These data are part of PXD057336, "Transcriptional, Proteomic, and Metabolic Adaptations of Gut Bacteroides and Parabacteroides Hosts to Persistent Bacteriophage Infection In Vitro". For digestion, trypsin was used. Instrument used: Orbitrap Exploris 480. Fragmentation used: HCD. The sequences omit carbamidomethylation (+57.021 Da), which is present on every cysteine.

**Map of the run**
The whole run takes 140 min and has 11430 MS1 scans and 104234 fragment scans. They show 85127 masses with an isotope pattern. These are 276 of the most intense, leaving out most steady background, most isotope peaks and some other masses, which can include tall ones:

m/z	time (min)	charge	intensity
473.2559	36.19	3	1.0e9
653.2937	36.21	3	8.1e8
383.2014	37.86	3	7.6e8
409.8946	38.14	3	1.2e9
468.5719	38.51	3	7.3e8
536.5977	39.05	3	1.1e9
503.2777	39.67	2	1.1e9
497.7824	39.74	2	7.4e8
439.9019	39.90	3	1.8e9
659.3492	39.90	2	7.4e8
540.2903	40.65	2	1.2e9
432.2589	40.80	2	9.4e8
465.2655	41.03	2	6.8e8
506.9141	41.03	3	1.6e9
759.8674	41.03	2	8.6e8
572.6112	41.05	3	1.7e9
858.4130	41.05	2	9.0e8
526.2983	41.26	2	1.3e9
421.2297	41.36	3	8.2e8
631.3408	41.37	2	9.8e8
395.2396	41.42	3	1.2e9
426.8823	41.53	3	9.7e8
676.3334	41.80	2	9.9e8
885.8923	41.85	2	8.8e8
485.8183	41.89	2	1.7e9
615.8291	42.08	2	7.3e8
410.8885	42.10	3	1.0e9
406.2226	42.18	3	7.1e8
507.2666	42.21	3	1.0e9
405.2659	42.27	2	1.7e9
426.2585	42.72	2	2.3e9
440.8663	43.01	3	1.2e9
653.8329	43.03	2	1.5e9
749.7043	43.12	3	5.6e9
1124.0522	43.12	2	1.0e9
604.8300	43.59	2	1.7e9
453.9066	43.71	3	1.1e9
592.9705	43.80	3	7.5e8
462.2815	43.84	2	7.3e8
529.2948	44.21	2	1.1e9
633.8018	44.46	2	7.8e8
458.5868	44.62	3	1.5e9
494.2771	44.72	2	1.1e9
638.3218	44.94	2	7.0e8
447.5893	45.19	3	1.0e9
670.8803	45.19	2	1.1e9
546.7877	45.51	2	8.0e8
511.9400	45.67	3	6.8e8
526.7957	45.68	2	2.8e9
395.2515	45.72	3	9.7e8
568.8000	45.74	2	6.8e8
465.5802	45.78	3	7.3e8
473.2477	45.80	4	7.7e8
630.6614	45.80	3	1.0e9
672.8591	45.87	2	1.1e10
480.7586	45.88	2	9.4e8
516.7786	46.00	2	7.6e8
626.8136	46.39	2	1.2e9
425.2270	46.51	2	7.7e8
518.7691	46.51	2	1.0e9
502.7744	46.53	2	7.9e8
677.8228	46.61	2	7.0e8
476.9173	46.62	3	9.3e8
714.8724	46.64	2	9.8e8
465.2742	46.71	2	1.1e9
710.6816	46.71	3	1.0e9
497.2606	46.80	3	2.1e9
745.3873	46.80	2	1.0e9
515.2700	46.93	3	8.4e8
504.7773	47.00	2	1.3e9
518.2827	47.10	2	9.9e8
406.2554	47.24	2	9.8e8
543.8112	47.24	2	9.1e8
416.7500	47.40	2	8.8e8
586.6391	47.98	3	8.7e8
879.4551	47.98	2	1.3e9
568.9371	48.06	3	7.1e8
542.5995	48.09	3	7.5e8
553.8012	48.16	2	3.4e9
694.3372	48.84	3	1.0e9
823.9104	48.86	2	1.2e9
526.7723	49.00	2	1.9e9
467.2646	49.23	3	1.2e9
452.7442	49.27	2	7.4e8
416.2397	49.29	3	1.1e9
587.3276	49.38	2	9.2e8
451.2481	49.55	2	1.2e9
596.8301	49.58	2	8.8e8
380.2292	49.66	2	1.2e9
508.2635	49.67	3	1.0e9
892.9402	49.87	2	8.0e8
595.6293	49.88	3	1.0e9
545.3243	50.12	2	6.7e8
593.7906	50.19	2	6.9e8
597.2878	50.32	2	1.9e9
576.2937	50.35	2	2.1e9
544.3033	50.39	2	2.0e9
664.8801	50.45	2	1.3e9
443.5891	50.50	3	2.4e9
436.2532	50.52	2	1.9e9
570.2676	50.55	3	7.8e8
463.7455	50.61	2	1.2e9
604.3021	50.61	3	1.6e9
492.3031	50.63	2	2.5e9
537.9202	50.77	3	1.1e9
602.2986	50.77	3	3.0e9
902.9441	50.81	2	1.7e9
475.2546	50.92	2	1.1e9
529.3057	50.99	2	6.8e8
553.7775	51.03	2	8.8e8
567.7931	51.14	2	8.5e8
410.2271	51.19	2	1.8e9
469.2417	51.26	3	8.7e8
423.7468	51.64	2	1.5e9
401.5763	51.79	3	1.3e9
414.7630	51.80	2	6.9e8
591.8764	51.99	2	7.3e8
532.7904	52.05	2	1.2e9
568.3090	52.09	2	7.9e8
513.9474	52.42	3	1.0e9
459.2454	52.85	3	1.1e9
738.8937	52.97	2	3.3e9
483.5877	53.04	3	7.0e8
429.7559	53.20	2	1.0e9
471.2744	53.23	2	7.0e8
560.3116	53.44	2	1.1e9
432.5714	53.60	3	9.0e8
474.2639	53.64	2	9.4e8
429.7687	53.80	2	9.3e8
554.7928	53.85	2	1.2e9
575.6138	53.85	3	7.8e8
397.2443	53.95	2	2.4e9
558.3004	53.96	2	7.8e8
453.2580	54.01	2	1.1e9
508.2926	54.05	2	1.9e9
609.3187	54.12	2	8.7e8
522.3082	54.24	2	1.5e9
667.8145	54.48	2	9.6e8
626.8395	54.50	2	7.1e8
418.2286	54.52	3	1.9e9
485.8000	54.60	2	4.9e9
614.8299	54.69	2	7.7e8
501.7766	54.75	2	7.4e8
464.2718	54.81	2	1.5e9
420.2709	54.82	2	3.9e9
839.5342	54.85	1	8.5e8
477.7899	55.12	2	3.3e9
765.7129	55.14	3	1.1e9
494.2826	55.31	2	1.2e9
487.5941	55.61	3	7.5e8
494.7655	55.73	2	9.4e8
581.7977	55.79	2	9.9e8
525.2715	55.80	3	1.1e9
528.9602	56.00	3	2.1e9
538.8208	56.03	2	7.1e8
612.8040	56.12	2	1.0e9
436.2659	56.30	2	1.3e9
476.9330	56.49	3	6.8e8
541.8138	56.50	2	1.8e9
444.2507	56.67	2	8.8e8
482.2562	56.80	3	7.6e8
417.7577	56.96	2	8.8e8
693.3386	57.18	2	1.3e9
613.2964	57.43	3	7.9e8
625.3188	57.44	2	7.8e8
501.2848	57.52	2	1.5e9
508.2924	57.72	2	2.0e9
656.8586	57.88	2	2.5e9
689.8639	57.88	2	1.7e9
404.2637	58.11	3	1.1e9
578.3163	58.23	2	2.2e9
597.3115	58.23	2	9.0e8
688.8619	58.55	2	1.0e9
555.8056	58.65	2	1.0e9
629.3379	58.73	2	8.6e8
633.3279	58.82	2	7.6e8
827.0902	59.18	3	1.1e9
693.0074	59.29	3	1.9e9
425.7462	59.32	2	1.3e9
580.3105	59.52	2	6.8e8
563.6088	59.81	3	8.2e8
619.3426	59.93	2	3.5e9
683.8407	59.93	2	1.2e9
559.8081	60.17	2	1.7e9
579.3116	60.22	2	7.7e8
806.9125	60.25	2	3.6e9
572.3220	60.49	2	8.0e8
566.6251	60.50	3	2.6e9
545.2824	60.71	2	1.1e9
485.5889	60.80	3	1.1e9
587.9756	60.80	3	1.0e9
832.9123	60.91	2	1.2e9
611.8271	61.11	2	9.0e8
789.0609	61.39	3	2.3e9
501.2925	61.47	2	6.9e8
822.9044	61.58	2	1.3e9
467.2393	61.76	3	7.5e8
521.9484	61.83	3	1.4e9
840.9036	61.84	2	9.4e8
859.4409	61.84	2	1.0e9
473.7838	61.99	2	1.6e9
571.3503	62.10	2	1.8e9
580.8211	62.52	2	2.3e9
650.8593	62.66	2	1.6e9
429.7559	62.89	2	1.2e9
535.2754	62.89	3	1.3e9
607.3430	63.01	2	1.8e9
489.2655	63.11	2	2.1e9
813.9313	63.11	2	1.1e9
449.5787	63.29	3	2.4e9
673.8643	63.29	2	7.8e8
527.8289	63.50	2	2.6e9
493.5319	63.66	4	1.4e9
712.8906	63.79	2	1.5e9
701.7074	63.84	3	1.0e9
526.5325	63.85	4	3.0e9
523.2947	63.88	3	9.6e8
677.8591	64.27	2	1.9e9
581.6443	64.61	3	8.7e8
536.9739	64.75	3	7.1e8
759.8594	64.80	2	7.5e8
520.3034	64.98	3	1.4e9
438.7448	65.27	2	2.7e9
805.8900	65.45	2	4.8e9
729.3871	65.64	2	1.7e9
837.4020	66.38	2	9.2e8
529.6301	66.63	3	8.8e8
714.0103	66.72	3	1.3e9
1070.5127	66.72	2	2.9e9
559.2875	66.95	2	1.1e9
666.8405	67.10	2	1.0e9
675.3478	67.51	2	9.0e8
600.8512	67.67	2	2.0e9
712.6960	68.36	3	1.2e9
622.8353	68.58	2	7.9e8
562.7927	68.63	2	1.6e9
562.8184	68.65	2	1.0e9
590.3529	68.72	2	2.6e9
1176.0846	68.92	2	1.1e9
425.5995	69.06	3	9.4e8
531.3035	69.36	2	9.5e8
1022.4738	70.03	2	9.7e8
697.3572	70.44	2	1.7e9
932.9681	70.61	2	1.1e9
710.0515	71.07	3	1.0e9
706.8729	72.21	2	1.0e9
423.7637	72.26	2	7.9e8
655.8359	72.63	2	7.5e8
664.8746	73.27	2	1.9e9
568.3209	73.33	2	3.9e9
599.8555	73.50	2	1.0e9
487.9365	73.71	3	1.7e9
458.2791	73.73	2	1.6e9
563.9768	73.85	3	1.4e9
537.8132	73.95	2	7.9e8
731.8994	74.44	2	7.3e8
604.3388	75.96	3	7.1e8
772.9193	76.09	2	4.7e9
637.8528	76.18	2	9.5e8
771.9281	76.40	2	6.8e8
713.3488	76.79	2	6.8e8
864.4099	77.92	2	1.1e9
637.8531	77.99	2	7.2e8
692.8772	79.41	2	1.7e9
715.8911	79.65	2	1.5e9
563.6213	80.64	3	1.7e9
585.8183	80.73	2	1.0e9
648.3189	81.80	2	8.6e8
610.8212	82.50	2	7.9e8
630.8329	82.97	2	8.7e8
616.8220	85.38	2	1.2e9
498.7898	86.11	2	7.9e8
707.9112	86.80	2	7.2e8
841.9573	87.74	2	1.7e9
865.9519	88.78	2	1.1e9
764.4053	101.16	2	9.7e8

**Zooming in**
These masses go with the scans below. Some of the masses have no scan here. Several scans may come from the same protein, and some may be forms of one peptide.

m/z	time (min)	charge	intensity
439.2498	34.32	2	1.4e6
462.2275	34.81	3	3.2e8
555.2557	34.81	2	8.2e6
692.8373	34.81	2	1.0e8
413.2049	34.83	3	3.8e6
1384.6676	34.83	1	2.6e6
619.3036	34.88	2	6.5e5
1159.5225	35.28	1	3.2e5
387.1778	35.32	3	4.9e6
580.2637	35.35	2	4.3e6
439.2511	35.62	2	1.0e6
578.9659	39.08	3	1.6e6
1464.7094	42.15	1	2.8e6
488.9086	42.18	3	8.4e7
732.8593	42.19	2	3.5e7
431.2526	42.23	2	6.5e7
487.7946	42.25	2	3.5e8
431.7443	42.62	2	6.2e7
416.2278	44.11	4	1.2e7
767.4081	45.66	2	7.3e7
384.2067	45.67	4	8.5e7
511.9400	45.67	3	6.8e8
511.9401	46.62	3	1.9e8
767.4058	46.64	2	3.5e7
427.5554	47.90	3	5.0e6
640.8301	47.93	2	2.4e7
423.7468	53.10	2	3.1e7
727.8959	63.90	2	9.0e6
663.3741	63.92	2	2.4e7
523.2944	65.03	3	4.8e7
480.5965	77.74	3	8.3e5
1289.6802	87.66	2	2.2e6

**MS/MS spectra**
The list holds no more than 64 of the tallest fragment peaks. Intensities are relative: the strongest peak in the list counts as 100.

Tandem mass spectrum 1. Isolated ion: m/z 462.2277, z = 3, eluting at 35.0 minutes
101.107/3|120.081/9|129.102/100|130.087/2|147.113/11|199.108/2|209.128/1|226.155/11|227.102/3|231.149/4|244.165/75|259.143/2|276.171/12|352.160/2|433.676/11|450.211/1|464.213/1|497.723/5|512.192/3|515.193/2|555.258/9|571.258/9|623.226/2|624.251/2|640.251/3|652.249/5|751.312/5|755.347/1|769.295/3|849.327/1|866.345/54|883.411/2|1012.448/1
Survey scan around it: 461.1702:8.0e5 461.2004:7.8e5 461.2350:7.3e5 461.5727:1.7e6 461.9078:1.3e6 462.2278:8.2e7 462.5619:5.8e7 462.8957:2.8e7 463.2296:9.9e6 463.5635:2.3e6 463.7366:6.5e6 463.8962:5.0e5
Peptide candidates:
  FKPEQCHVDPK (99%)
Annotation:
immonium K	101.107
immonium F	120.081
y1-H2O	129.102
y1-NH3	130.087
y1	147.113
y2-H2O	226.155
y2	244.165
b2-NH3	259.143
b2	276.171
int(HVD)	352.160
b7++	464.213
y8-H2O++	497.723
int(CHVD)	512.192
int(PEQC)	515.193
y9++	555.258
b9++	571.258
int(PEQCH)	652.249
y6	755.347
y7	883.411
y8	1012.448

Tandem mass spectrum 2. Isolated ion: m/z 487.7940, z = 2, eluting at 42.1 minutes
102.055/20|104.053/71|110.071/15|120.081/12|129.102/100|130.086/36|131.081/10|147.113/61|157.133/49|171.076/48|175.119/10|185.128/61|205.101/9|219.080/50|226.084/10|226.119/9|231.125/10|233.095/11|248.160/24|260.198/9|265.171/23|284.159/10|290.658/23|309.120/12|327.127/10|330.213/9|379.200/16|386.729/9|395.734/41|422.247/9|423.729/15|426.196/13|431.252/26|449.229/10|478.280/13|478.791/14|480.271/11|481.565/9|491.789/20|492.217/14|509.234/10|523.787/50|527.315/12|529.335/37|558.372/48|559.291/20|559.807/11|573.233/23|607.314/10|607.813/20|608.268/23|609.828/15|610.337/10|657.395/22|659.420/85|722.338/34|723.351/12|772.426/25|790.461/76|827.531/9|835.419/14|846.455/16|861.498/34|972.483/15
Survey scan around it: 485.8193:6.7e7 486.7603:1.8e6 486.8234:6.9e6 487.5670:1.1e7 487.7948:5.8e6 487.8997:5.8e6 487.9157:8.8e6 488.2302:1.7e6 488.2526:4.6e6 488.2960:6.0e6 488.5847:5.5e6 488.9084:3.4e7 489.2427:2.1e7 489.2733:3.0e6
Peptide candidates:
  LAMTAAIRK (99%)
Annotation:
immonium M	104.053
y1-H2O	129.102
y1-NH3	130.086
y1	147.113
a2	157.133
b2	185.128
int(MT-CO)	205.101
int(MT)	233.095
y6++	330.213
y7-H2O++	386.729
y7++	395.734
y8-H2O++	422.247
y8++	431.252
p-H2O++	478.791
y5	558.372
b6	559.291
y6	659.420
y7	790.461
y8	861.498
Another precursor seems to contribute: DMNKHIDEVMTK/3 at m/z 487.57, with y2 248.160, y3 379.200, y5 607.314, y6 722.338, y7 835.419, y8 972.483

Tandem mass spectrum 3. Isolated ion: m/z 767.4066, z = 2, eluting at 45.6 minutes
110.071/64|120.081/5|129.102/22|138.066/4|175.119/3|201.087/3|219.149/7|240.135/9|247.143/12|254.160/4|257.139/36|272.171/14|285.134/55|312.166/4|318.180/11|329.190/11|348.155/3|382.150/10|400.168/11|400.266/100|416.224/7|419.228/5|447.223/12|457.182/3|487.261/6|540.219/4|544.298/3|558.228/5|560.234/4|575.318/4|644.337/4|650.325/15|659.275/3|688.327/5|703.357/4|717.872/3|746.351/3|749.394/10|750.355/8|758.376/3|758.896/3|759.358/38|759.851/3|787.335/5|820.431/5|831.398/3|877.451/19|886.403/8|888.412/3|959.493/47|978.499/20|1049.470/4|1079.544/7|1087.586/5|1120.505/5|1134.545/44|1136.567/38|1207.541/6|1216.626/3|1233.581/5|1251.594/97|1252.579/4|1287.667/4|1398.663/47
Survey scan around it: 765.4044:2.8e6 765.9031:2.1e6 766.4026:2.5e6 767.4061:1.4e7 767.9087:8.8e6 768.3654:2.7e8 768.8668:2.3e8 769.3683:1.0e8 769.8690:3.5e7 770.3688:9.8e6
Peptide candidates:
  VFAEKPAEFDPRK (99%)
Annotation:
immonium F	120.081
y1-H2O	129.102
a2	219.149
b2	247.143
b3	318.180
int(FAE)	348.155
y3	400.266
a4	419.228
b4	447.223
y9++	544.298
int(PAEFD)	560.234
b5	575.318
y11++	644.337
y12++	717.872
p-NH3++	758.896
y8	959.493
y9	1087.586
b10	1134.545
y10	1216.626
y11	1287.667
Another precursor seems to contribute: HFDGTTGAVYASPGR/2 at m/z 768.36, with y1 175.119, b2 285.134, y3 329.190, y4 416.224, b4 457.182, y5 487.261, b5 558.228, y6 650.325, b6 659.275, y7 749.394, b8 787.335, y8 820.431, y9 877.451, b9 886.403, y10 978.499, b10 1049.470, y11 1079.544, b11 1120.505, y12 1136.567, b12 1207.541, y13 1251.594, y14 1398.663

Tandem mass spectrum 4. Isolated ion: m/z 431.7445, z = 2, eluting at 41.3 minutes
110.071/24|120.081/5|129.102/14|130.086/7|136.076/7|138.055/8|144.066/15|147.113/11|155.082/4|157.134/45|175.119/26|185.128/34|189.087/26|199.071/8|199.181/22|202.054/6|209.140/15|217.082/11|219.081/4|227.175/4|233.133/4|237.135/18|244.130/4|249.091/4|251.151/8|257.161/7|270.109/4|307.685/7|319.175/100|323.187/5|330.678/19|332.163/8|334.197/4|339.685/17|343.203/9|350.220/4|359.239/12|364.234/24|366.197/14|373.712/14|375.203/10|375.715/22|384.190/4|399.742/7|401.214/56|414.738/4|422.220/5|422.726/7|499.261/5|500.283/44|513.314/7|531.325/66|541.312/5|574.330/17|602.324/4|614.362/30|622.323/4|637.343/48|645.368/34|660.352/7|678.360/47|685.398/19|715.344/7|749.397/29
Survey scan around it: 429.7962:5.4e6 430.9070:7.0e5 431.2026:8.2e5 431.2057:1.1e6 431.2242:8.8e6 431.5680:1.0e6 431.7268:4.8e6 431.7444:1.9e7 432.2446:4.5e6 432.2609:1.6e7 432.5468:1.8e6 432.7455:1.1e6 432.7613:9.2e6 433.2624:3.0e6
Compared with scan 2, the neutral mass is about 112.10 Da lighter. Shared peaks include scan 2's b2. Moved by the same mass, divided by the ion's charge: scan 2's y7 to 678.360 (y6 here), y7++ to 339.685 (y6++ here), y8 to 749.397 (y7 here), y8++ to 375.203 (y7++ here).
Peptide candidates:
  LAM[Oxidation]TAAIR (98%)
Annotation:
a2	157.134
y1	175.119
b2	185.128
int(TAA)	244.130
y5-H2O++	257.161
y6-CH4SO++	307.685
y6-H2O++	330.678
b3	332.163
y6++	339.685
y7-CH4SO++	343.203
y3	359.239
y7-H2O++	366.197
y7++	375.203
p-CH4SO++	399.742
y5-H2O	513.314
y5	531.325
y6-CH4SO	614.362
y6-H2O	660.352
y6	678.360
y7-CH4SO	685.398
y7	749.397
Another precursor seems to contribute: LLHVPER/2 at m/z 432.26, with b2 227.175, b3 364.234, y3 401.214, y4 500.283, y5 637.343

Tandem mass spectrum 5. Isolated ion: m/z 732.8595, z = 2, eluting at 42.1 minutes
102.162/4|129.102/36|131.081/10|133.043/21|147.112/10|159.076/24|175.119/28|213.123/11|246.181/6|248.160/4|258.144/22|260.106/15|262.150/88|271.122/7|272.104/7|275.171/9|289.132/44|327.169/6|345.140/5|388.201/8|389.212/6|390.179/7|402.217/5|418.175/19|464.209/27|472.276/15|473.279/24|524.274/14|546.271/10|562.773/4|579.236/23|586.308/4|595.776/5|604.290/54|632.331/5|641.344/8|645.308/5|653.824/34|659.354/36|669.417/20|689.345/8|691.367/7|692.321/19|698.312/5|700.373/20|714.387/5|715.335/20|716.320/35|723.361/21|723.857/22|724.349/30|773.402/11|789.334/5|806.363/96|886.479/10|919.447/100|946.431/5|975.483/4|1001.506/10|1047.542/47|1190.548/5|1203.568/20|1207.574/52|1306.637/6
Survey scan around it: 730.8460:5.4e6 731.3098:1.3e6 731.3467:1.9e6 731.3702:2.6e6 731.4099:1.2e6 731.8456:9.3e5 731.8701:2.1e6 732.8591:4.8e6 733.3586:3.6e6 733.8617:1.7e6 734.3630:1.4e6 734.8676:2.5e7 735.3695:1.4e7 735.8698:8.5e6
Peptide candidates:
  SAVCKINIDSDSR (99%)
Annotation:
a2	131.081
immonium C(cam)	133.043
b2	159.076
y1	175.119
b3	258.144
int(VC)	260.106
y2	262.150
int(CK)	289.132
int(VCK)	388.201
a4	390.179
int(CKI)	402.217
b4	418.175
y4	464.209
y9++	524.274
b5	546.271
y5	579.236
y10-NH3++	595.776
y10++	604.290
b6-H2O	641.344
y11-NH3++	645.308
y11++	653.824
b6	659.354
y12++	689.345
y6	692.321
p-H2O++	723.857
p-NH3++	724.349
b7	773.402
y7-NH3	789.334
y7	806.363
b8	886.479
y8	919.447
b9	1001.506
y9	1047.542
y10-NH3	1190.548
b11	1203.568
y10	1207.574
y11	1306.637

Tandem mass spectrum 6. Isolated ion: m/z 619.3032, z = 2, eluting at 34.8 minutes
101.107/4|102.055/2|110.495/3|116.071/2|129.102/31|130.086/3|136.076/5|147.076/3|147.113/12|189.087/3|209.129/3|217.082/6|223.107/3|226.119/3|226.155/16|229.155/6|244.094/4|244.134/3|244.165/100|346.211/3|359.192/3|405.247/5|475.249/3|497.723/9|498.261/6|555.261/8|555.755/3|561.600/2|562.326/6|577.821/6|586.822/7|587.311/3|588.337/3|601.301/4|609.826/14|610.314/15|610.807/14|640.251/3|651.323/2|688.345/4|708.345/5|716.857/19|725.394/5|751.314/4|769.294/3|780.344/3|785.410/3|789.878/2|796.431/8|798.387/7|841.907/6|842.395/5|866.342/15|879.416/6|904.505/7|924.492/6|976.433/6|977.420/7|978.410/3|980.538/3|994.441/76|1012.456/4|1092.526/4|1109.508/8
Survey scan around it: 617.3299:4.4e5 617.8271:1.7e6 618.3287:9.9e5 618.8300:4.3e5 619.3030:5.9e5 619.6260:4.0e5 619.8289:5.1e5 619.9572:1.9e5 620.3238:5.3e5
Against scan 1, this peptide measures about 147.07 Da lighter. The peaks in common include scan 1's y1, y2, y8 and y9++. Shifted by that mass, divided by the ion's charge: that scan's b9++ to 497.723 (b8++ here).
Peptide candidates:
  KPEQCHVDPK (99%)
Annotation:
a1	101.107
immonium E	102.055
y1-H2O	129.102
y1-NH3	130.086
y1	147.113
b2-NH3	209.129
b2	226.155
y2	244.165
y3	359.192
b8++	497.723
y9++	555.261
b6	780.344
b7	879.416
b8-H2O	976.433
b8-NH3	977.420
b8	994.441
y8	1012.456
y9	1109.508

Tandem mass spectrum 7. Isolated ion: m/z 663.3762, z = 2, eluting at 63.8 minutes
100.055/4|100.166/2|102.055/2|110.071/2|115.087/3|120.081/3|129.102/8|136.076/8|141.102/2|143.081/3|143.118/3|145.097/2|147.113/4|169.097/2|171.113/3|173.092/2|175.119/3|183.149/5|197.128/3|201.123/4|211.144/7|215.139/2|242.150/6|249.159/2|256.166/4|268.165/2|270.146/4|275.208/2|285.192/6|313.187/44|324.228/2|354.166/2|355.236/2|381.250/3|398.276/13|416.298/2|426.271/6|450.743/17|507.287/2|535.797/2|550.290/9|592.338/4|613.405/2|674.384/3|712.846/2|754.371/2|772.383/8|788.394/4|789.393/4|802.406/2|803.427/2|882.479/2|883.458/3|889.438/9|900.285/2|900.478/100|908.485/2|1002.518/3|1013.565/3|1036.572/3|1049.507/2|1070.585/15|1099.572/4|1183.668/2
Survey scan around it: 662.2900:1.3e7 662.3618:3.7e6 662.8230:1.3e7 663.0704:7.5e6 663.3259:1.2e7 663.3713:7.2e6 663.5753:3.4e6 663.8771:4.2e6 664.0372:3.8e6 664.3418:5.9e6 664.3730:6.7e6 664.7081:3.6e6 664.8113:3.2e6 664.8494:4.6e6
Peptide candidates:
  AAIGIPEEELRK (99%)
Annotation:
immonium E	102.055
a2	115.087
y1-H2O	129.102
b2	143.081
int(IG-CO)	143.118
y1	147.113
int(IG)	171.113
int(IP-CO)	183.149
int(IP)	211.144
int(AIG)	242.150
b3	256.166
int(GIP)	268.165
a4	285.192
b4	313.187
int(AIGI)	355.236
int(IGIP)	381.250
a5	398.276
y3	416.298
b5	426.271
y7++	450.743
y8++	507.287
y9++	535.797
y10++	592.338
y5	674.384
int(PEEELR)	754.371
y6	803.427
y7-NH3	883.458
y7	900.478
y8	1013.565
y9	1070.585
y10	1183.668
Another precursor seems to contribute: EVPLSDAEQAIR/2 at m/z 664.35, with y1 175.119, y7 802.406, y8 889.438, y9 1002.518, y10 1099.572

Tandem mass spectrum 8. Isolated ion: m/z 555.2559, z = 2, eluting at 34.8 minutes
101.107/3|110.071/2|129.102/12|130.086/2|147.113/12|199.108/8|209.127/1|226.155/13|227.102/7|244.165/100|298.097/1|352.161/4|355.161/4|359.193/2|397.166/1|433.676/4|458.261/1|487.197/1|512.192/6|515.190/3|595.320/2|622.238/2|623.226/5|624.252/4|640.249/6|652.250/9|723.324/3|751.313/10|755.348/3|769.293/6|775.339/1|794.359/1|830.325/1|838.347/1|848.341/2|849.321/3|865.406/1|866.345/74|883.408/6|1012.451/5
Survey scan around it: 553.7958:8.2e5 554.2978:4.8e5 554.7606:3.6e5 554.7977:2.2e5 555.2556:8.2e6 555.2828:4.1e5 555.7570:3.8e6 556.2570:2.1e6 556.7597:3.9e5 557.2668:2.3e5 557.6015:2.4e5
Compared with scan 6, this peptide measures about 128.09 Da lighter. The peaks in common include that scan's y1, y2, y3 and y8. Shifted by that mass, divided by the ion's charge: scan 6's b6 to 652.250 (b5 here), b7 to 751.313 (b6 here), b8 to 866.345 (b7 here), b8++ to 433.676 (b7++ here).
Peptide candidates:
  PEQCHVDPK (99%)
Annotation:
immonium K	101.107
immonium H	110.071
y1-H2O	129.102
y1-NH3	130.086
y1	147.113
a2	199.108
y2-H2O	226.155
b2	227.102
y2	244.165
int(CH)	298.097
int(HVD)	352.161
b3	355.161
y3	359.193
int(CHV)	397.166
b7++	433.676
y4	458.261
a4	487.197
int(CHVD)	512.192
b4	515.190
y5	595.320
a5	624.252
b5	652.250
a6	723.324
b6	751.313
y6	755.348
a7	838.347
b7-H2O	848.341
b7-NH3	849.321
y7-H2O	865.406
b7	866.345
y7	883.408
y8	1012.451

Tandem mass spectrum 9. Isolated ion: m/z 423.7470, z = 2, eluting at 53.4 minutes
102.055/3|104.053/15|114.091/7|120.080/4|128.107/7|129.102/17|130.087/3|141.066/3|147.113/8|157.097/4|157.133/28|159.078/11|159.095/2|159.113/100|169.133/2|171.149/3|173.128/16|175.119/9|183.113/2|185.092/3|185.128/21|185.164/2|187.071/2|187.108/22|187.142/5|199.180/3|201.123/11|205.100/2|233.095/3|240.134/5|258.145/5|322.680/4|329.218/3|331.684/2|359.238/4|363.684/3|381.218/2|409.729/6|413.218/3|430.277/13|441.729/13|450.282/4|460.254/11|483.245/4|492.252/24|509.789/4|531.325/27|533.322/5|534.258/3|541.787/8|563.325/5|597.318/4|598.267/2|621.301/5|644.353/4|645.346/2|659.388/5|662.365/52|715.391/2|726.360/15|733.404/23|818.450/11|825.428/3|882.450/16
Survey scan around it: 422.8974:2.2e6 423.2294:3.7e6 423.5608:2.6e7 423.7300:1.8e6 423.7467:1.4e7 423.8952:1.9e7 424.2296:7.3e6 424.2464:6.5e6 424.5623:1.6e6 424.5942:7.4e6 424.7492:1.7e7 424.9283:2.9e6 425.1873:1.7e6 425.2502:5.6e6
Relative to scan 4, this peptide measures about 16.00 Da lighter. The peaks in common include scan 4's b2, y1, y3 and y5. Moved by the same mass, divided by the ion's charge: scan 4's y6 to 662.365, y6++ to 331.684, y7 to 733.404.
Peptide candidates:
  LAMTAAIR (99%)
Annotation:
immonium M	104.053
a2	157.133
y1	175.119
b2	185.128
y6-H2O++	322.680
y6++	331.684
y3	359.238
y4	430.277
y5	531.325
y6-H2O	644.353
y6	662.365
y7-H2O	715.391
y7	733.404
Another precursor seems to contribute: SVVTGVEM[Oxidation]FRK/3 at m/z 423.56, with y1 147.113, b2 187.108, y3 450.282, y4 597.318, y5 726.360, y6 825.428, y7 882.450

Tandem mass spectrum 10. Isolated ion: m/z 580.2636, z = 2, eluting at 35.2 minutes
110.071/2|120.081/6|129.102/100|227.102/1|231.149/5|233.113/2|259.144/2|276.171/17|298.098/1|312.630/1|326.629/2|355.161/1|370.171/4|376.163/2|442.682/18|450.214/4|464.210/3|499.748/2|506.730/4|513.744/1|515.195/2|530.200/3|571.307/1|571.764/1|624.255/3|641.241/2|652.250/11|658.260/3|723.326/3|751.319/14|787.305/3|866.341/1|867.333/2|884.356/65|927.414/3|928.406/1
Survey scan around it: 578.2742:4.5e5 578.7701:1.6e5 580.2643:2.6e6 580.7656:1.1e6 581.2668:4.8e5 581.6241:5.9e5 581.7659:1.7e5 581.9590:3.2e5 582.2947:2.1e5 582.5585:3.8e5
Compared with scan 1, this peptide measures about 225.15 Da lighter. The peaks in common include that scan's b2 and b7++. Moved by the same mass, divided by the ion's charge: scan 1's y6 to 530.200 (y4 here), y7 to 658.260 (y5 here), y8 to 787.305 (y6 here), y9++ to 442.682 (y7++ here).
Peptide candidates:
  FKPEQCHVD (99%)
Annotation:
immonium H	110.071
immonium F	120.081
int(PE)	227.102
y2	233.113
b2-NH3	259.144
b2	276.171
int(CH)	298.098
int(PEQ)	355.161
y3	370.171
y7++	442.682
b7++	464.210
y8++	506.730
b8++	513.744
int(PEQC)	515.195
y4	530.200
y5-NH3	641.241
int(PEQCH)	652.250
y5	658.260
int(PEQCHV)	751.319
y6	787.305
y7-H2O	866.341
y7-NH3	867.333
y7	884.356
b7	927.414

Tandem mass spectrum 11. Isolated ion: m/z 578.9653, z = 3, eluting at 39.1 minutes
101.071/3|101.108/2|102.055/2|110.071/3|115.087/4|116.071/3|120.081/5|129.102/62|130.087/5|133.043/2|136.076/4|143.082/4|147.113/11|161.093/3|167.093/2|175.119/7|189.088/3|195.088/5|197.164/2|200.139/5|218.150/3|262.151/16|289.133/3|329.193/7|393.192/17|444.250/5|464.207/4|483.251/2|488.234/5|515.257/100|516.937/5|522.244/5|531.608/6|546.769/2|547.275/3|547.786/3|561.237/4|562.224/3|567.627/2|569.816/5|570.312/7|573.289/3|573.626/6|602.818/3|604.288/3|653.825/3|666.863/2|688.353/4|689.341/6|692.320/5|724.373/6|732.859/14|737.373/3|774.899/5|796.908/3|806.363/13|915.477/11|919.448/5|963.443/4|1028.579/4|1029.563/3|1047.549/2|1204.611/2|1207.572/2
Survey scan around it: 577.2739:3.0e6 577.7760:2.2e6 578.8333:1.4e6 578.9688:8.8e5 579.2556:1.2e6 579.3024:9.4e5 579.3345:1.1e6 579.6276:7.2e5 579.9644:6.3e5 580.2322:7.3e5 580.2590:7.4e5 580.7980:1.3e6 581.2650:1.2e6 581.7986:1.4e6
Compared with scan 5, this peptide measures about 270.17 Da heavier. Recurring here: scan 5's y6, y7, y8, y9, y10, y10++, y11++ and y12++.
Peptide candidates:
  AAKSAVCKINIDSDSR (99%)
Annotation:
immonium K	101.108
a2	115.087
immonium C(cam)	133.043
b2	143.082
y1	175.119
y2	262.151
y4	464.207
y14+++	531.608
b11-NH3++	570.312
p-NH3+++	573.289
y10++	604.288
y11++	653.825
y12++	689.341
y6	692.320
y13++	732.859
b14++	737.373
y14++	796.908
y7	806.363
y8	919.448
y9	1047.549
y10	1207.572

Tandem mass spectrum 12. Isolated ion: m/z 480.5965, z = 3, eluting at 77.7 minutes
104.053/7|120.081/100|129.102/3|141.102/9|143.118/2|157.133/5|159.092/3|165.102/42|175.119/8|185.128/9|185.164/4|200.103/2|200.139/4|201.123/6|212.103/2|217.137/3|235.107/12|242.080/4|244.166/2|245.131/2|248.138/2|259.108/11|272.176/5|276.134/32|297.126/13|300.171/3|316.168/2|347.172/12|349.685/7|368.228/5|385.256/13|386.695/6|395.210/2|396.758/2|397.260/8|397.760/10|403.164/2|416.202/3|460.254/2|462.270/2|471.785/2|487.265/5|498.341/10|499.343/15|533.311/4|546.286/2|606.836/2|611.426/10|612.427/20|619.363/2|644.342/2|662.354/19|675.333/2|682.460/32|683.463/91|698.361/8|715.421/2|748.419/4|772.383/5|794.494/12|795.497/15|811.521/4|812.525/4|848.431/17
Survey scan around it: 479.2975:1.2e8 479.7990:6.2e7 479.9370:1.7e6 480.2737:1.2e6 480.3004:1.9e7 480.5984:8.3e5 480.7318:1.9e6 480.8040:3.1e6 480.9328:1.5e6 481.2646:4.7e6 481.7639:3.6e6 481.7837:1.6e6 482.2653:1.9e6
Peptide candidates:
  LEAAIGIPEEELR (90%)
Annotation:
y1	175.119
y6++	386.695
y4	546.286
y5	675.333
y6	772.383
Another precursor seems to contribute: FQAILPLR/2 at m/z 479.30, with b2 276.134, b3 347.172, y3 385.256, b4 460.254, y4 498.341, y5 611.426, y6 682.460

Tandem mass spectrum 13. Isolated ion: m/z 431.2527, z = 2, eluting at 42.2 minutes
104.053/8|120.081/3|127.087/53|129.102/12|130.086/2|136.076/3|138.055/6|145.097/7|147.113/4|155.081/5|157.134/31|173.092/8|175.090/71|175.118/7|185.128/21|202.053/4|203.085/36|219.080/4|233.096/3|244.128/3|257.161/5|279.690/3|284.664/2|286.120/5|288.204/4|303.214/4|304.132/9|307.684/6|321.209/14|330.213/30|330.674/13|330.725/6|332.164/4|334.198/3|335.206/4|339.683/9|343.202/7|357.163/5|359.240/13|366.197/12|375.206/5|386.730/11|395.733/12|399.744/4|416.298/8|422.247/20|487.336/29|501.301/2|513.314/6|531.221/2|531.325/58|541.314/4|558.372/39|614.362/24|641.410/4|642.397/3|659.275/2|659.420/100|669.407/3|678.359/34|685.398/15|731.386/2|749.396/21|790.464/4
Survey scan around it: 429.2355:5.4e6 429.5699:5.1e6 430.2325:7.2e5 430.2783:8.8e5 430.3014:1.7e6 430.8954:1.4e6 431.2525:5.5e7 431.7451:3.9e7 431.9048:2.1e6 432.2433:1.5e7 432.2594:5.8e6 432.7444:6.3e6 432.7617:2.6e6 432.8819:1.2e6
Relative to scan 2, the neutral mass is about 113.08 Da lighter. The two peak together, so the shorter may have broken off the longer in the ion source. The peaks in common include that scan's y1, y5, y6, y6++, y7 and y7++.
Peptide candidates:
  AMTAAIRK (99%)
Annotation:
immonium M	104.053
y1-H2O	129.102
y1-NH3	130.086
int(TA-CO)	145.097
y1	147.113
int(TA-H2O)	155.081
int(AI-CO)	157.134
int(TA)	173.092
a2	175.090
int(AI)	185.128
b2	203.085
int(MT)	233.096
int(TAA)	244.128
y5++	279.690
b3-H2O	286.120
y2	303.214
b3	304.132
y6-H2O++	321.209
y6++	330.213
b4-H2O	357.163
y7-H2O++	386.730
y7++	395.733
y3	416.298
p-H2O++	422.247
y4	487.336
y5	558.372
y6-H2O	641.410
y6-NH3	642.397
y6	659.420
y7	790.464

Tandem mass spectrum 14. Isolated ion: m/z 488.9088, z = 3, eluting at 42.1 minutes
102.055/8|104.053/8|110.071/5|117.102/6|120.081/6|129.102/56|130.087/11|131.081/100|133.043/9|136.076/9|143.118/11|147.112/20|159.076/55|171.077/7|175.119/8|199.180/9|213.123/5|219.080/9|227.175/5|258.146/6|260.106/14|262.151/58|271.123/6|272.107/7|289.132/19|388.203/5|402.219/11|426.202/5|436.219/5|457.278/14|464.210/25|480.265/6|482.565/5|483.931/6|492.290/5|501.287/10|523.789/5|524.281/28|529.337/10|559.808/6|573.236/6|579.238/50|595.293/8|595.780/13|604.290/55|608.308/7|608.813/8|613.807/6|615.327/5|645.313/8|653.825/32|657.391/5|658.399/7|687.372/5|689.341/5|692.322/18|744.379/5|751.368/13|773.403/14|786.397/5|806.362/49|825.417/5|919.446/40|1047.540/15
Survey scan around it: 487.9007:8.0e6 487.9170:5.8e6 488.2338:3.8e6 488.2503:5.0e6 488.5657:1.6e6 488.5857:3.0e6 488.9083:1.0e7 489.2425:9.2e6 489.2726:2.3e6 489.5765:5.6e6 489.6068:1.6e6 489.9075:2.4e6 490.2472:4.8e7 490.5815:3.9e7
Same neutral mass as scan 5, at another charge and at about the same time. Recurring here: scan 5's y6, y7, y8, y9, y9++, y10++, y11++ and y12++.
Peptide candidates:
  SAVCKINIDSDSR (99%)
Annotation:
a2	131.081
immonium C(cam)	133.043
b2	159.076
y1	175.119
b3	258.146
int(VC)	260.106
y2	262.151
int(CK)	289.132
int(VCK)	388.203
int(CKI)	402.219
y11+++	436.219
y4	464.210
int(VCKI)	501.287
y9++	524.281
y5	579.238
y10-NH3++	595.780
y10++	604.290
y11-NH3++	645.313
y11++	653.825
y12++	689.341
y6	692.322
b7	773.403
y7	806.362
y8	919.446
y9	1047.540

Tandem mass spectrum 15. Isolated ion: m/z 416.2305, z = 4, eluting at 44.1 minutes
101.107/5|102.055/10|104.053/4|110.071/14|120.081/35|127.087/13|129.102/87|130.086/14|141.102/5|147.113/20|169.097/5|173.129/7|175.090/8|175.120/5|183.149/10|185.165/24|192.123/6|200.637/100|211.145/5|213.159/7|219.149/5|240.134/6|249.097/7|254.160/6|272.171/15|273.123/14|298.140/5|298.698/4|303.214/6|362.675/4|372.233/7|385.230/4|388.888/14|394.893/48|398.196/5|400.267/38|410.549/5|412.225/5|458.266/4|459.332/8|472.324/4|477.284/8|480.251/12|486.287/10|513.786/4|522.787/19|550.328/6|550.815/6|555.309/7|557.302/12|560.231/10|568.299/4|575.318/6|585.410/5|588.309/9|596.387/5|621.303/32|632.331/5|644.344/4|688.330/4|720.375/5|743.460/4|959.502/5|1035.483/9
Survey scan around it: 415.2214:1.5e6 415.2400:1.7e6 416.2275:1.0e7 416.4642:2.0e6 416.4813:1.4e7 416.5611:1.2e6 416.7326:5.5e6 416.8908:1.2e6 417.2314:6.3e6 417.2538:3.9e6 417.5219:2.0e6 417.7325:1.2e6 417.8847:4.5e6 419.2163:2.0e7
Against scan 3, this peptide measures about 128.09 Da heavier. Recurring here: scan 3's y3, y8 and y11++. Shifted by that mass: that scan's b4 to 575.318 (b5 here).
Peptide candidates:
  KVFAEKPAEFDPRK (90%)
Annotation:
a1	101.107
immonium E	102.055
immonium F	120.081
y1-H2O	129.102
y1-NH3	130.086
y1	147.113
y3-NH3++	192.123
y3++	200.637
b2-NH3	211.145
int(PAE)	298.140
y2	303.214
y3	400.267
y8++	480.251
b5-H2O	557.302
int(PAEFD)	560.231
b5	575.318
y11++	644.344
y8	959.502

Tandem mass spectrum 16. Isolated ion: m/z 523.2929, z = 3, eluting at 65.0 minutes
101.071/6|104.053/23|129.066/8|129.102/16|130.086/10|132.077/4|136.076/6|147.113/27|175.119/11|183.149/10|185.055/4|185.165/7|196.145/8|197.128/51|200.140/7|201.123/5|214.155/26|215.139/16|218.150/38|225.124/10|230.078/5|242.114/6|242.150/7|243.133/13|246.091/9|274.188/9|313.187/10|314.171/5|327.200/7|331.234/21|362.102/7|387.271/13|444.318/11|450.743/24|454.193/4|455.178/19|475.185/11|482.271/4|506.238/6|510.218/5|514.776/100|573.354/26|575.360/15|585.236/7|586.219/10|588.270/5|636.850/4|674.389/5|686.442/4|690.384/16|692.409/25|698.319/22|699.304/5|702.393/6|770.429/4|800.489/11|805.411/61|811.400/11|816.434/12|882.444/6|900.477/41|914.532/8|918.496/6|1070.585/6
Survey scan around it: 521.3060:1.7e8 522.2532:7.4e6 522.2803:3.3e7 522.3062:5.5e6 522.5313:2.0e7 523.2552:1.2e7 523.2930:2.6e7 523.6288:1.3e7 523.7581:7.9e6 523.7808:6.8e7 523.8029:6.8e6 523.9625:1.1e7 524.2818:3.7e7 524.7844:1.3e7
Relative to scan 12, this peptide measures about 128.09 Da heavier. Moved by the same mass, divided by the ion's charge: that scan's y4 to 674.389 (y5 here), y6 to 900.477 (y7 here), y6++ to 450.743 (y7++ here).
Peptide candidates:
  LEAAIGIPEEELRK (90%)
Annotation:
y1-H2O	129.102
y1-NH3	130.086
y1	147.113
y3-NH3++	200.140
a2	215.139
b2-H2O	225.124
b2	243.133
b3	314.171
y7++	450.743
y5	674.389
y7	900.477
y9	1070.585
Another precursor seems to contribute: QIDDMLIAK/2 at m/z 523.78, with y2 218.150, b2 242.150, y3 331.234, y4 444.318, y5 575.360, y6 690.384, y7 805.411, y8 918.496

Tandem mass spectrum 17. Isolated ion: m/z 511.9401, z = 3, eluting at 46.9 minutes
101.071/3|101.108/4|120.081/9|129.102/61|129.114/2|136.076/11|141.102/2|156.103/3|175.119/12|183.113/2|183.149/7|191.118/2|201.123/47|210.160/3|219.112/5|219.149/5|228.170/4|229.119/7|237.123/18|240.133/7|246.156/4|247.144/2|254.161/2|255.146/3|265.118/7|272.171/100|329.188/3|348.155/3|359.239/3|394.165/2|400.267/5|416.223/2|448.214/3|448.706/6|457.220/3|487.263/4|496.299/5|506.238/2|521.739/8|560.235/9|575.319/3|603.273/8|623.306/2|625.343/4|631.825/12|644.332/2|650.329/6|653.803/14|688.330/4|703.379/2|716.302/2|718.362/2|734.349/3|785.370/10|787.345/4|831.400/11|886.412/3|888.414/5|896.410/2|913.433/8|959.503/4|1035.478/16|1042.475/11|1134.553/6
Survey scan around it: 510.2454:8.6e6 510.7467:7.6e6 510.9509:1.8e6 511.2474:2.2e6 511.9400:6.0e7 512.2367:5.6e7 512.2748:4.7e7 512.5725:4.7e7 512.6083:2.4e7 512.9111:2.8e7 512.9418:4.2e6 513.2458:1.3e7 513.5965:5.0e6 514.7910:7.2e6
Against scan 15, the neutral mass is about 128.09 Da lighter. Shared peaks include scan 15's b5. Shifted by that mass: scan 15's y2 to 175.119 (y1 here), y3 to 272.171 (y2 here), y8 to 831.400 (y7 here).
Peptide candidates:
  KVFAEKPAEFDPR (99%)
Annotation:
a1	101.108
immonium F	120.081
immonium R	129.114
y1	175.119
b2-H2O	210.160
b2	228.170
y2-H2O	254.161
y2-NH3	255.146
y2	272.171
int(FAE)	348.155
int(PAEFD)	560.235
b5	575.319
b11-NH3++	623.306
b11++	631.825
y6	734.349
y7	831.400
y8	959.503
Another precursor seems to contribute: DITYEQCEHLAR/3 at m/z 512.24, with b2 229.119, y2 246.156, y3 359.239, y4 496.299, y5 625.343, y6 785.370, y7 913.433, y8 1042.475

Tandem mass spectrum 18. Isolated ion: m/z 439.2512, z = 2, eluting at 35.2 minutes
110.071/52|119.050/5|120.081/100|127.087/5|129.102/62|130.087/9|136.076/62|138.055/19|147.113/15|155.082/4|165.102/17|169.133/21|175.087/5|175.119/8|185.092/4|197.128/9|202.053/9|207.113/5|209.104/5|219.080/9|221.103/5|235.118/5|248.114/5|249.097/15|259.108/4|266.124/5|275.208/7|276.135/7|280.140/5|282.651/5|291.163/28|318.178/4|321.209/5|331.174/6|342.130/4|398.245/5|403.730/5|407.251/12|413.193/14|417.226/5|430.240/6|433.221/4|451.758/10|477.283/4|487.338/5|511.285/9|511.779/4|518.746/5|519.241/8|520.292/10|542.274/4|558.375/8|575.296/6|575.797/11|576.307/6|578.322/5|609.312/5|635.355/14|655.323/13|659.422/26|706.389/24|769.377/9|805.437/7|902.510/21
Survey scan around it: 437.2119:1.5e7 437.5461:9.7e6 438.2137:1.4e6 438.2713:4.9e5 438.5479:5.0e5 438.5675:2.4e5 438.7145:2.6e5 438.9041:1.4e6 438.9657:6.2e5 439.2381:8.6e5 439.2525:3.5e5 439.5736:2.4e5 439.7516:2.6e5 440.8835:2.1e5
Compared with scan 13, this peptide measures about 16.00 Da heavier. Recurring here: that scan's y1, y4, y5 and y6. Shifted by that mass, divided by the ion's charge: scan 13's b2 to 219.080, y7++ to 403.730.
Peptide candidates:
  AM[Oxidation]TAAIRK (90%)
Annotation:
y1-H2O	129.102
y1-NH3	130.087
y1	147.113
b2-CH4SO	155.082
b2	219.080
y6-H2O++	321.209
y7++	403.730
p-CH4SO++	407.251
p-H2O++	430.240
y4	487.338
y5	558.375
b6	575.296
y6	659.422

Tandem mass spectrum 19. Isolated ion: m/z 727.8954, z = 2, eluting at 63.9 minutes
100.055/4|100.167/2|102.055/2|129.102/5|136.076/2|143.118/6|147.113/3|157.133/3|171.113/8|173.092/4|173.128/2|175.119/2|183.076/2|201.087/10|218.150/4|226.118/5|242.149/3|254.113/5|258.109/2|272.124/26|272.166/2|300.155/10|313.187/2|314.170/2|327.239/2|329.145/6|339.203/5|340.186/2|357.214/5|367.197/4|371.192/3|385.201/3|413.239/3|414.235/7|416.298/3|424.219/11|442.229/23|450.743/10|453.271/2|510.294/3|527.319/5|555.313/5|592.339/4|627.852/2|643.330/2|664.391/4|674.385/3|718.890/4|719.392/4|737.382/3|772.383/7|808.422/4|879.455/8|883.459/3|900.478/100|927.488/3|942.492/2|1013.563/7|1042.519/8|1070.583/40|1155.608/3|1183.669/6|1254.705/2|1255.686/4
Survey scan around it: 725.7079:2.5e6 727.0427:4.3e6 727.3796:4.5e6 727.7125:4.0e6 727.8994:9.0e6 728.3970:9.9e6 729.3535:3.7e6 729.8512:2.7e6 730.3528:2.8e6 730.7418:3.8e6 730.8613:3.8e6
Compared with scan 16, the neutral mass is about 113.08 Da lighter. The peaks in common include scan 16's y1, y5, y7, y7++ and y9. Shifted by that mass: that scan's b3 to 201.087 (b2 here).
Peptide candidates:
  EAAIGIPEEELRK (99%)
Annotation:
a1	102.055
y1-H2O	129.102
int(IG-CO)	143.118
y1	147.113
int(IG)	171.113
a2	173.092
b2-H2O	183.076
b2	201.087
int(AIG)	242.149
b3-H2O	254.113
b3	272.124
int(AAIG)	313.187
int(IPE)	340.186
b4-H2O	367.197
a5	414.235
y3	416.298
b5-H2O	424.219
b5	442.229
y7++	450.743
a6	527.319
b6	555.313
y10++	592.339
y11++	627.852
y5	674.385
p-H2O++	718.890
p-H2O++ iso1	719.392
y7-NH3	883.459
y7	900.478
y8	1013.563
y9	1070.583
y10	1183.669
y11	1254.705

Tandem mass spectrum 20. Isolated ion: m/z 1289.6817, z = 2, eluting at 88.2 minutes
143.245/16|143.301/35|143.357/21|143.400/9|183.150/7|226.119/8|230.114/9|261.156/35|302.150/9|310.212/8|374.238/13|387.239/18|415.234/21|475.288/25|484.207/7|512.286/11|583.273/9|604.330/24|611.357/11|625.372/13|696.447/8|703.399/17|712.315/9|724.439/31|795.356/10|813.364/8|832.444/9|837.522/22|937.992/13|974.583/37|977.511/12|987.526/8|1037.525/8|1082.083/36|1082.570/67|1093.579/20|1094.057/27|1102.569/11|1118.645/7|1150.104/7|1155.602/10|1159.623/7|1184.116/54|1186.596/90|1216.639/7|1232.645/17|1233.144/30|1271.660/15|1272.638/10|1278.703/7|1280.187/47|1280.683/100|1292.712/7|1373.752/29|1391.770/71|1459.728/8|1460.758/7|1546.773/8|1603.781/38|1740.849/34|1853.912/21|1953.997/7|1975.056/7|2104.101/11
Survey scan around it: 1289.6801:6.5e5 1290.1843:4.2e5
Peptide candidates:
  LPGFPIVLHGSSSVPQEEVETINK selected as M+1 (90%)
Annotation:
a2	183.150
int(PQ)	226.119
y2	261.156
int(PGF)	302.150
int(PIV)	310.212
y3	374.238
a4	387.239
b4	415.234
y4	475.288
int(PQEE)	484.207
b5	512.286
int(PQEEV)	583.273
y5	604.330
int(PGFPIV)	611.357
b6	625.372
a7	696.447
y6	703.399
int(PQEEVE)	712.315
b7	724.439
y7	832.444
b8	837.522
b18++	937.992
b9	974.583
b19++	987.526
y20++	1082.083
b21-NH3++	1094.057
b21++	1102.569
b11	1118.645
b22-H2O++	1150.104
y21++	1155.602
y22++	1184.116
y10	1186.596
y23++	1232.645
y23++ iso1	1233.144
p-H2O++	1280.187
p-NH3++	1280.683
b13	1292.712
b14-H2O	1373.752
b14	1391.770
y13	1459.728
y14	1546.773
y15	1603.781
y16	1740.849
y17	1853.912

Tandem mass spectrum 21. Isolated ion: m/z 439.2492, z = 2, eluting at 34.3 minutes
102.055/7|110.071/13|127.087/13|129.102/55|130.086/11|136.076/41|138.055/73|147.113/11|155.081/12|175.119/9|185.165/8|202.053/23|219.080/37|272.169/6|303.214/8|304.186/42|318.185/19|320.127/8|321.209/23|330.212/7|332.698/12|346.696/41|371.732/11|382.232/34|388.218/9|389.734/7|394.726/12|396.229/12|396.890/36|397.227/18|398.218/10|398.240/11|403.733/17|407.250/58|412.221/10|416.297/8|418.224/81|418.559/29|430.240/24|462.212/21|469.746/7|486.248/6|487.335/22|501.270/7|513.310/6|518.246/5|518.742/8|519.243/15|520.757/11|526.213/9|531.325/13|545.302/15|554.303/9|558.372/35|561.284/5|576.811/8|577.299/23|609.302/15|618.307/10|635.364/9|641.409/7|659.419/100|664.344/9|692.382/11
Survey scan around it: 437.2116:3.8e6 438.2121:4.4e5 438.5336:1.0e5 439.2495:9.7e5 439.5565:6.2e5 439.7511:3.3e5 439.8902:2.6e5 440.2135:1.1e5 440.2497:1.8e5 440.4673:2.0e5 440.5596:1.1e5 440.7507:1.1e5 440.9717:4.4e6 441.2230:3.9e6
The same precursor as scan 18. Recurring here: scan 18's b2, y1, y4, y5, y6 and y7++.
Peptide candidates:
  AM[Oxidation]TAAIRK (99%)
Annotation:
y1-H2O	129.102
y1-NH3	130.086
y1	147.113
b2-CH4SO	155.081
b2	219.080
y2	303.214
b3	320.127
y6-H2O++	321.209
y6++	330.212
y7-CH4SO++	371.732
y7-H2O++	394.726
y7++	403.733
p-CH4SO++	407.250
y3	416.297
p-H2O++	430.240
y4	487.335
y5	558.372
y6-H2O	641.409
y6	659.419

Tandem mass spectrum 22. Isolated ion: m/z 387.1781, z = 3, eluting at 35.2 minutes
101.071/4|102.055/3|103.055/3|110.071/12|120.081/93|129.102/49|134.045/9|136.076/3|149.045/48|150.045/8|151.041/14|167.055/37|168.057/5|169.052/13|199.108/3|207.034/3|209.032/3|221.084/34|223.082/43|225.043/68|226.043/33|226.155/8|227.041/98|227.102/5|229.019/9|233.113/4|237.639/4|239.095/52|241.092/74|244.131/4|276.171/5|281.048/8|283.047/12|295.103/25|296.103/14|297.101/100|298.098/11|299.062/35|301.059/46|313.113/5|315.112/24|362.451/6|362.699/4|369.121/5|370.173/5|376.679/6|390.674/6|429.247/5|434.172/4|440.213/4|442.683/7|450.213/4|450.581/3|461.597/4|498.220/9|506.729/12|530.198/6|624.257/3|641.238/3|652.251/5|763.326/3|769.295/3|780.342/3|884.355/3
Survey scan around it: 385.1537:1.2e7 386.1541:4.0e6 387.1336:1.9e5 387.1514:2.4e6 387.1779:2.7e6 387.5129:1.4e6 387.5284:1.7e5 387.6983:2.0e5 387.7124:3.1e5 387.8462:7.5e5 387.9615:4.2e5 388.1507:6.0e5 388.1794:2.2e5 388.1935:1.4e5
Same neutral mass as scan 10, at another charge and at about the same time. Shared peaks include that scan's b2, y2, y3, y4, y7, y7++ and y8++.
Peptide candidates:
  FKPEQCHVD (90%)
Annotation:
immonium Q	101.071
immonium E	102.055
immonium H	110.071
immonium F	120.081
y1	134.045
y2	233.113
b2	276.171
y3	370.173
y7-NH3++	434.172
y7++	442.683
y8-NH3++	498.220
y8++	506.729
y4	530.198
y5-NH3	641.238
y6-H2O	769.295
y7	884.355

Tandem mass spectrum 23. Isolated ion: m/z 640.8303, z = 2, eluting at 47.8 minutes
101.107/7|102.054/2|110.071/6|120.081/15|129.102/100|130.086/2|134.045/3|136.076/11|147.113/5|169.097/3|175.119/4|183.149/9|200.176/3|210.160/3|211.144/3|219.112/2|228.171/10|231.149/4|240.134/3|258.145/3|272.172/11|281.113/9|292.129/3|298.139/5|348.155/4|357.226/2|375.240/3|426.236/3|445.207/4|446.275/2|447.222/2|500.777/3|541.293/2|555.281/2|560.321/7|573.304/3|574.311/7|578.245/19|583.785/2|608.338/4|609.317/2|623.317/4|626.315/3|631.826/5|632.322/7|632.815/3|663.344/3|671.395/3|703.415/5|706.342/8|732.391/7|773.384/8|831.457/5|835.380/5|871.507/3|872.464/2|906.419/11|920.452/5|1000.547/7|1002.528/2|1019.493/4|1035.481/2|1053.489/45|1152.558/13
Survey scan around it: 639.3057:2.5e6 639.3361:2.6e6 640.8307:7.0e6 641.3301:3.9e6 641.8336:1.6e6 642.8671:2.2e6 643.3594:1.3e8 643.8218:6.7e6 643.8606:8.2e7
Relative to scan 17, this peptide measures about 253.15 Da lighter. Shared peaks include scan 17's b2. Shifted by that mass: scan 17's y7 to 578.245 (y5 here), y8 to 706.342 (y6 here).
Peptide candidates:
  KVFAEKPAEFD (99%)
Annotation:
a1	101.107
immonium E	102.054
immonium F	120.081
y1	134.045
int(PA)	169.097
a2	200.176
b2-H2O	210.160
b2-NH3	211.144
int(FA)	219.112
b2	228.171
int(EK-H2O)	240.134
int(EK)	258.145
y2	281.113
int(PAE)	298.139
int(FAE)	348.155
b3-H2O	357.226
b3	375.240
int(AEKP)	426.236
int(PAEF)	445.207
b4	446.275
int(VFAE)	447.222
b9++	500.777
b10++	574.311
y5	578.245
p-H2O++	631.826
p-NH3++	632.322
b6	703.415
y6	706.342
y7	835.380
b8	871.507
y8	906.419
b9	1000.547
y9-H2O	1035.481
y9	1053.489
y10	1152.558

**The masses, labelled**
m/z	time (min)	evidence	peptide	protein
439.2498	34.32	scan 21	AM[Oxidation]TAAIRK	fructose-bisphosphate aldolase (A0A139KYC6)
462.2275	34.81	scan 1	FKPEQCHVDPK	fructose-bisphosphate aldolase (A0A139KYC6)
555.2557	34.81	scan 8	PEQCHVDPK	fructose-bisphosphate aldolase (A0A139KYC6)
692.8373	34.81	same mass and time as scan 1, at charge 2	FKPEQCHVDPK	fructose-bisphosphate aldolase (A0A139KYC6)
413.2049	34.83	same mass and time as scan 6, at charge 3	KPEQCHVDPK	fructose-bisphosphate aldolase (A0A139KYC6)
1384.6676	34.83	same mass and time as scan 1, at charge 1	FKPEQCHVDPK	fructose-bisphosphate aldolase (A0A139KYC6)
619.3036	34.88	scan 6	KPEQCHVDPK	fructose-bisphosphate aldolase (A0A139KYC6)
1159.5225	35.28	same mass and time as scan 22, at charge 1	FKPEQCHVD	fructose-bisphosphate aldolase (A0A139KYC6)
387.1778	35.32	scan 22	FKPEQCHVD	fructose-bisphosphate aldolase (A0A139KYC6)
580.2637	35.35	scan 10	FKPEQCHVD	fructose-bisphosphate aldolase (A0A139KYC6)
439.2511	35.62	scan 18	AM[Oxidation]TAAIRK	fructose-bisphosphate aldolase (A0A139KYC6)
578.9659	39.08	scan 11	AAKSAVCKINIDSDSR	fructose-bisphosphate aldolase (A0A139KYC6)
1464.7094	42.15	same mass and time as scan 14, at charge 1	SAVCKINIDSDSR	fructose-bisphosphate aldolase (A0A139KYC6)
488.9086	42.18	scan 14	SAVCKINIDSDSR	fructose-bisphosphate aldolase (A0A139KYC6)
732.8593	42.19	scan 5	SAVCKINIDSDSR	fructose-bisphosphate aldolase (A0A139KYC6)
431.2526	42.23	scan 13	AMTAAIRK	fructose-bisphosphate aldolase (A0A139KYC6)
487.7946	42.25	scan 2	LAMTAAIRK	fructose-bisphosphate aldolase (A0A139KYC6)
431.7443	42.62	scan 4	LAM[Oxidation]TAAIR	fructose-bisphosphate aldolase (A0A139KYC6)
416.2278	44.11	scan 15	KVFAEKPAEFDPRK	fructose-bisphosphate aldolase (A0A139KYC6)
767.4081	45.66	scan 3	VFAEKPAEFDPRK	fructose-bisphosphate aldolase (A0A139KYC6)
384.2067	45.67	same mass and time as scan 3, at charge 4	VFAEKPAEFDPRK	fructose-bisphosphate aldolase (A0A139KYC6)
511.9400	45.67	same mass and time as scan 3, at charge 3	VFAEKPAEFDPRK	fructose-bisphosphate aldolase (A0A139KYC6)
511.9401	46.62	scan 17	KVFAEKPAEFDPR	fructose-bisphosphate aldolase (A0A139KYC6)
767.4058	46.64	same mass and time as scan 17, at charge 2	KVFAEKPAEFDPR	fructose-bisphosphate aldolase (A0A139KYC6)
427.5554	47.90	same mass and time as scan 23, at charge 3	KVFAEKPAEFD	fructose-bisphosphate aldolase (A0A139KYC6)
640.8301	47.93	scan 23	KVFAEKPAEFD	fructose-bisphosphate aldolase (A0A139KYC6)
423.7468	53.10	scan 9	LAMTAAIR	fructose-bisphosphate aldolase (A0A139KYC6)
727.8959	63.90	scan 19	EAAIGIPEEELRK	fructose-bisphosphate aldolase (A0A139KYC6)
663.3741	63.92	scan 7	AAIGIPEEELRK	fructose-bisphosphate aldolase (A0A139KYC6)
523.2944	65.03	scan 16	LEAAIGIPEEELRK	fructose-bisphosphate aldolase (A0A139KYC6)
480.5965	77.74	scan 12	LEAAIGIPEEELR	fructose-bisphosphate aldolase (A0A139KYC6)
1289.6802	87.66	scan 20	LPGFPIVLHGSSSVPQEEVETINK selected as M+1	fructose-bisphosphate aldolase (A0A139KYC6)

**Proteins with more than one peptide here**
- Scans 1, 2, 3, 4, 5, 6, 7, 8, 9, 10, 11, 12, 13, 14, 15, 16, 17, 18, 19, 20, 21, 22 and 23: 18 peptides of fructose-bisphosphate aldolase (DW712_15390, A0A139KYC6, Bacteroides intestinalis). These scans cover residues 195-205, 226-249 and 254-305 of its 334 residues.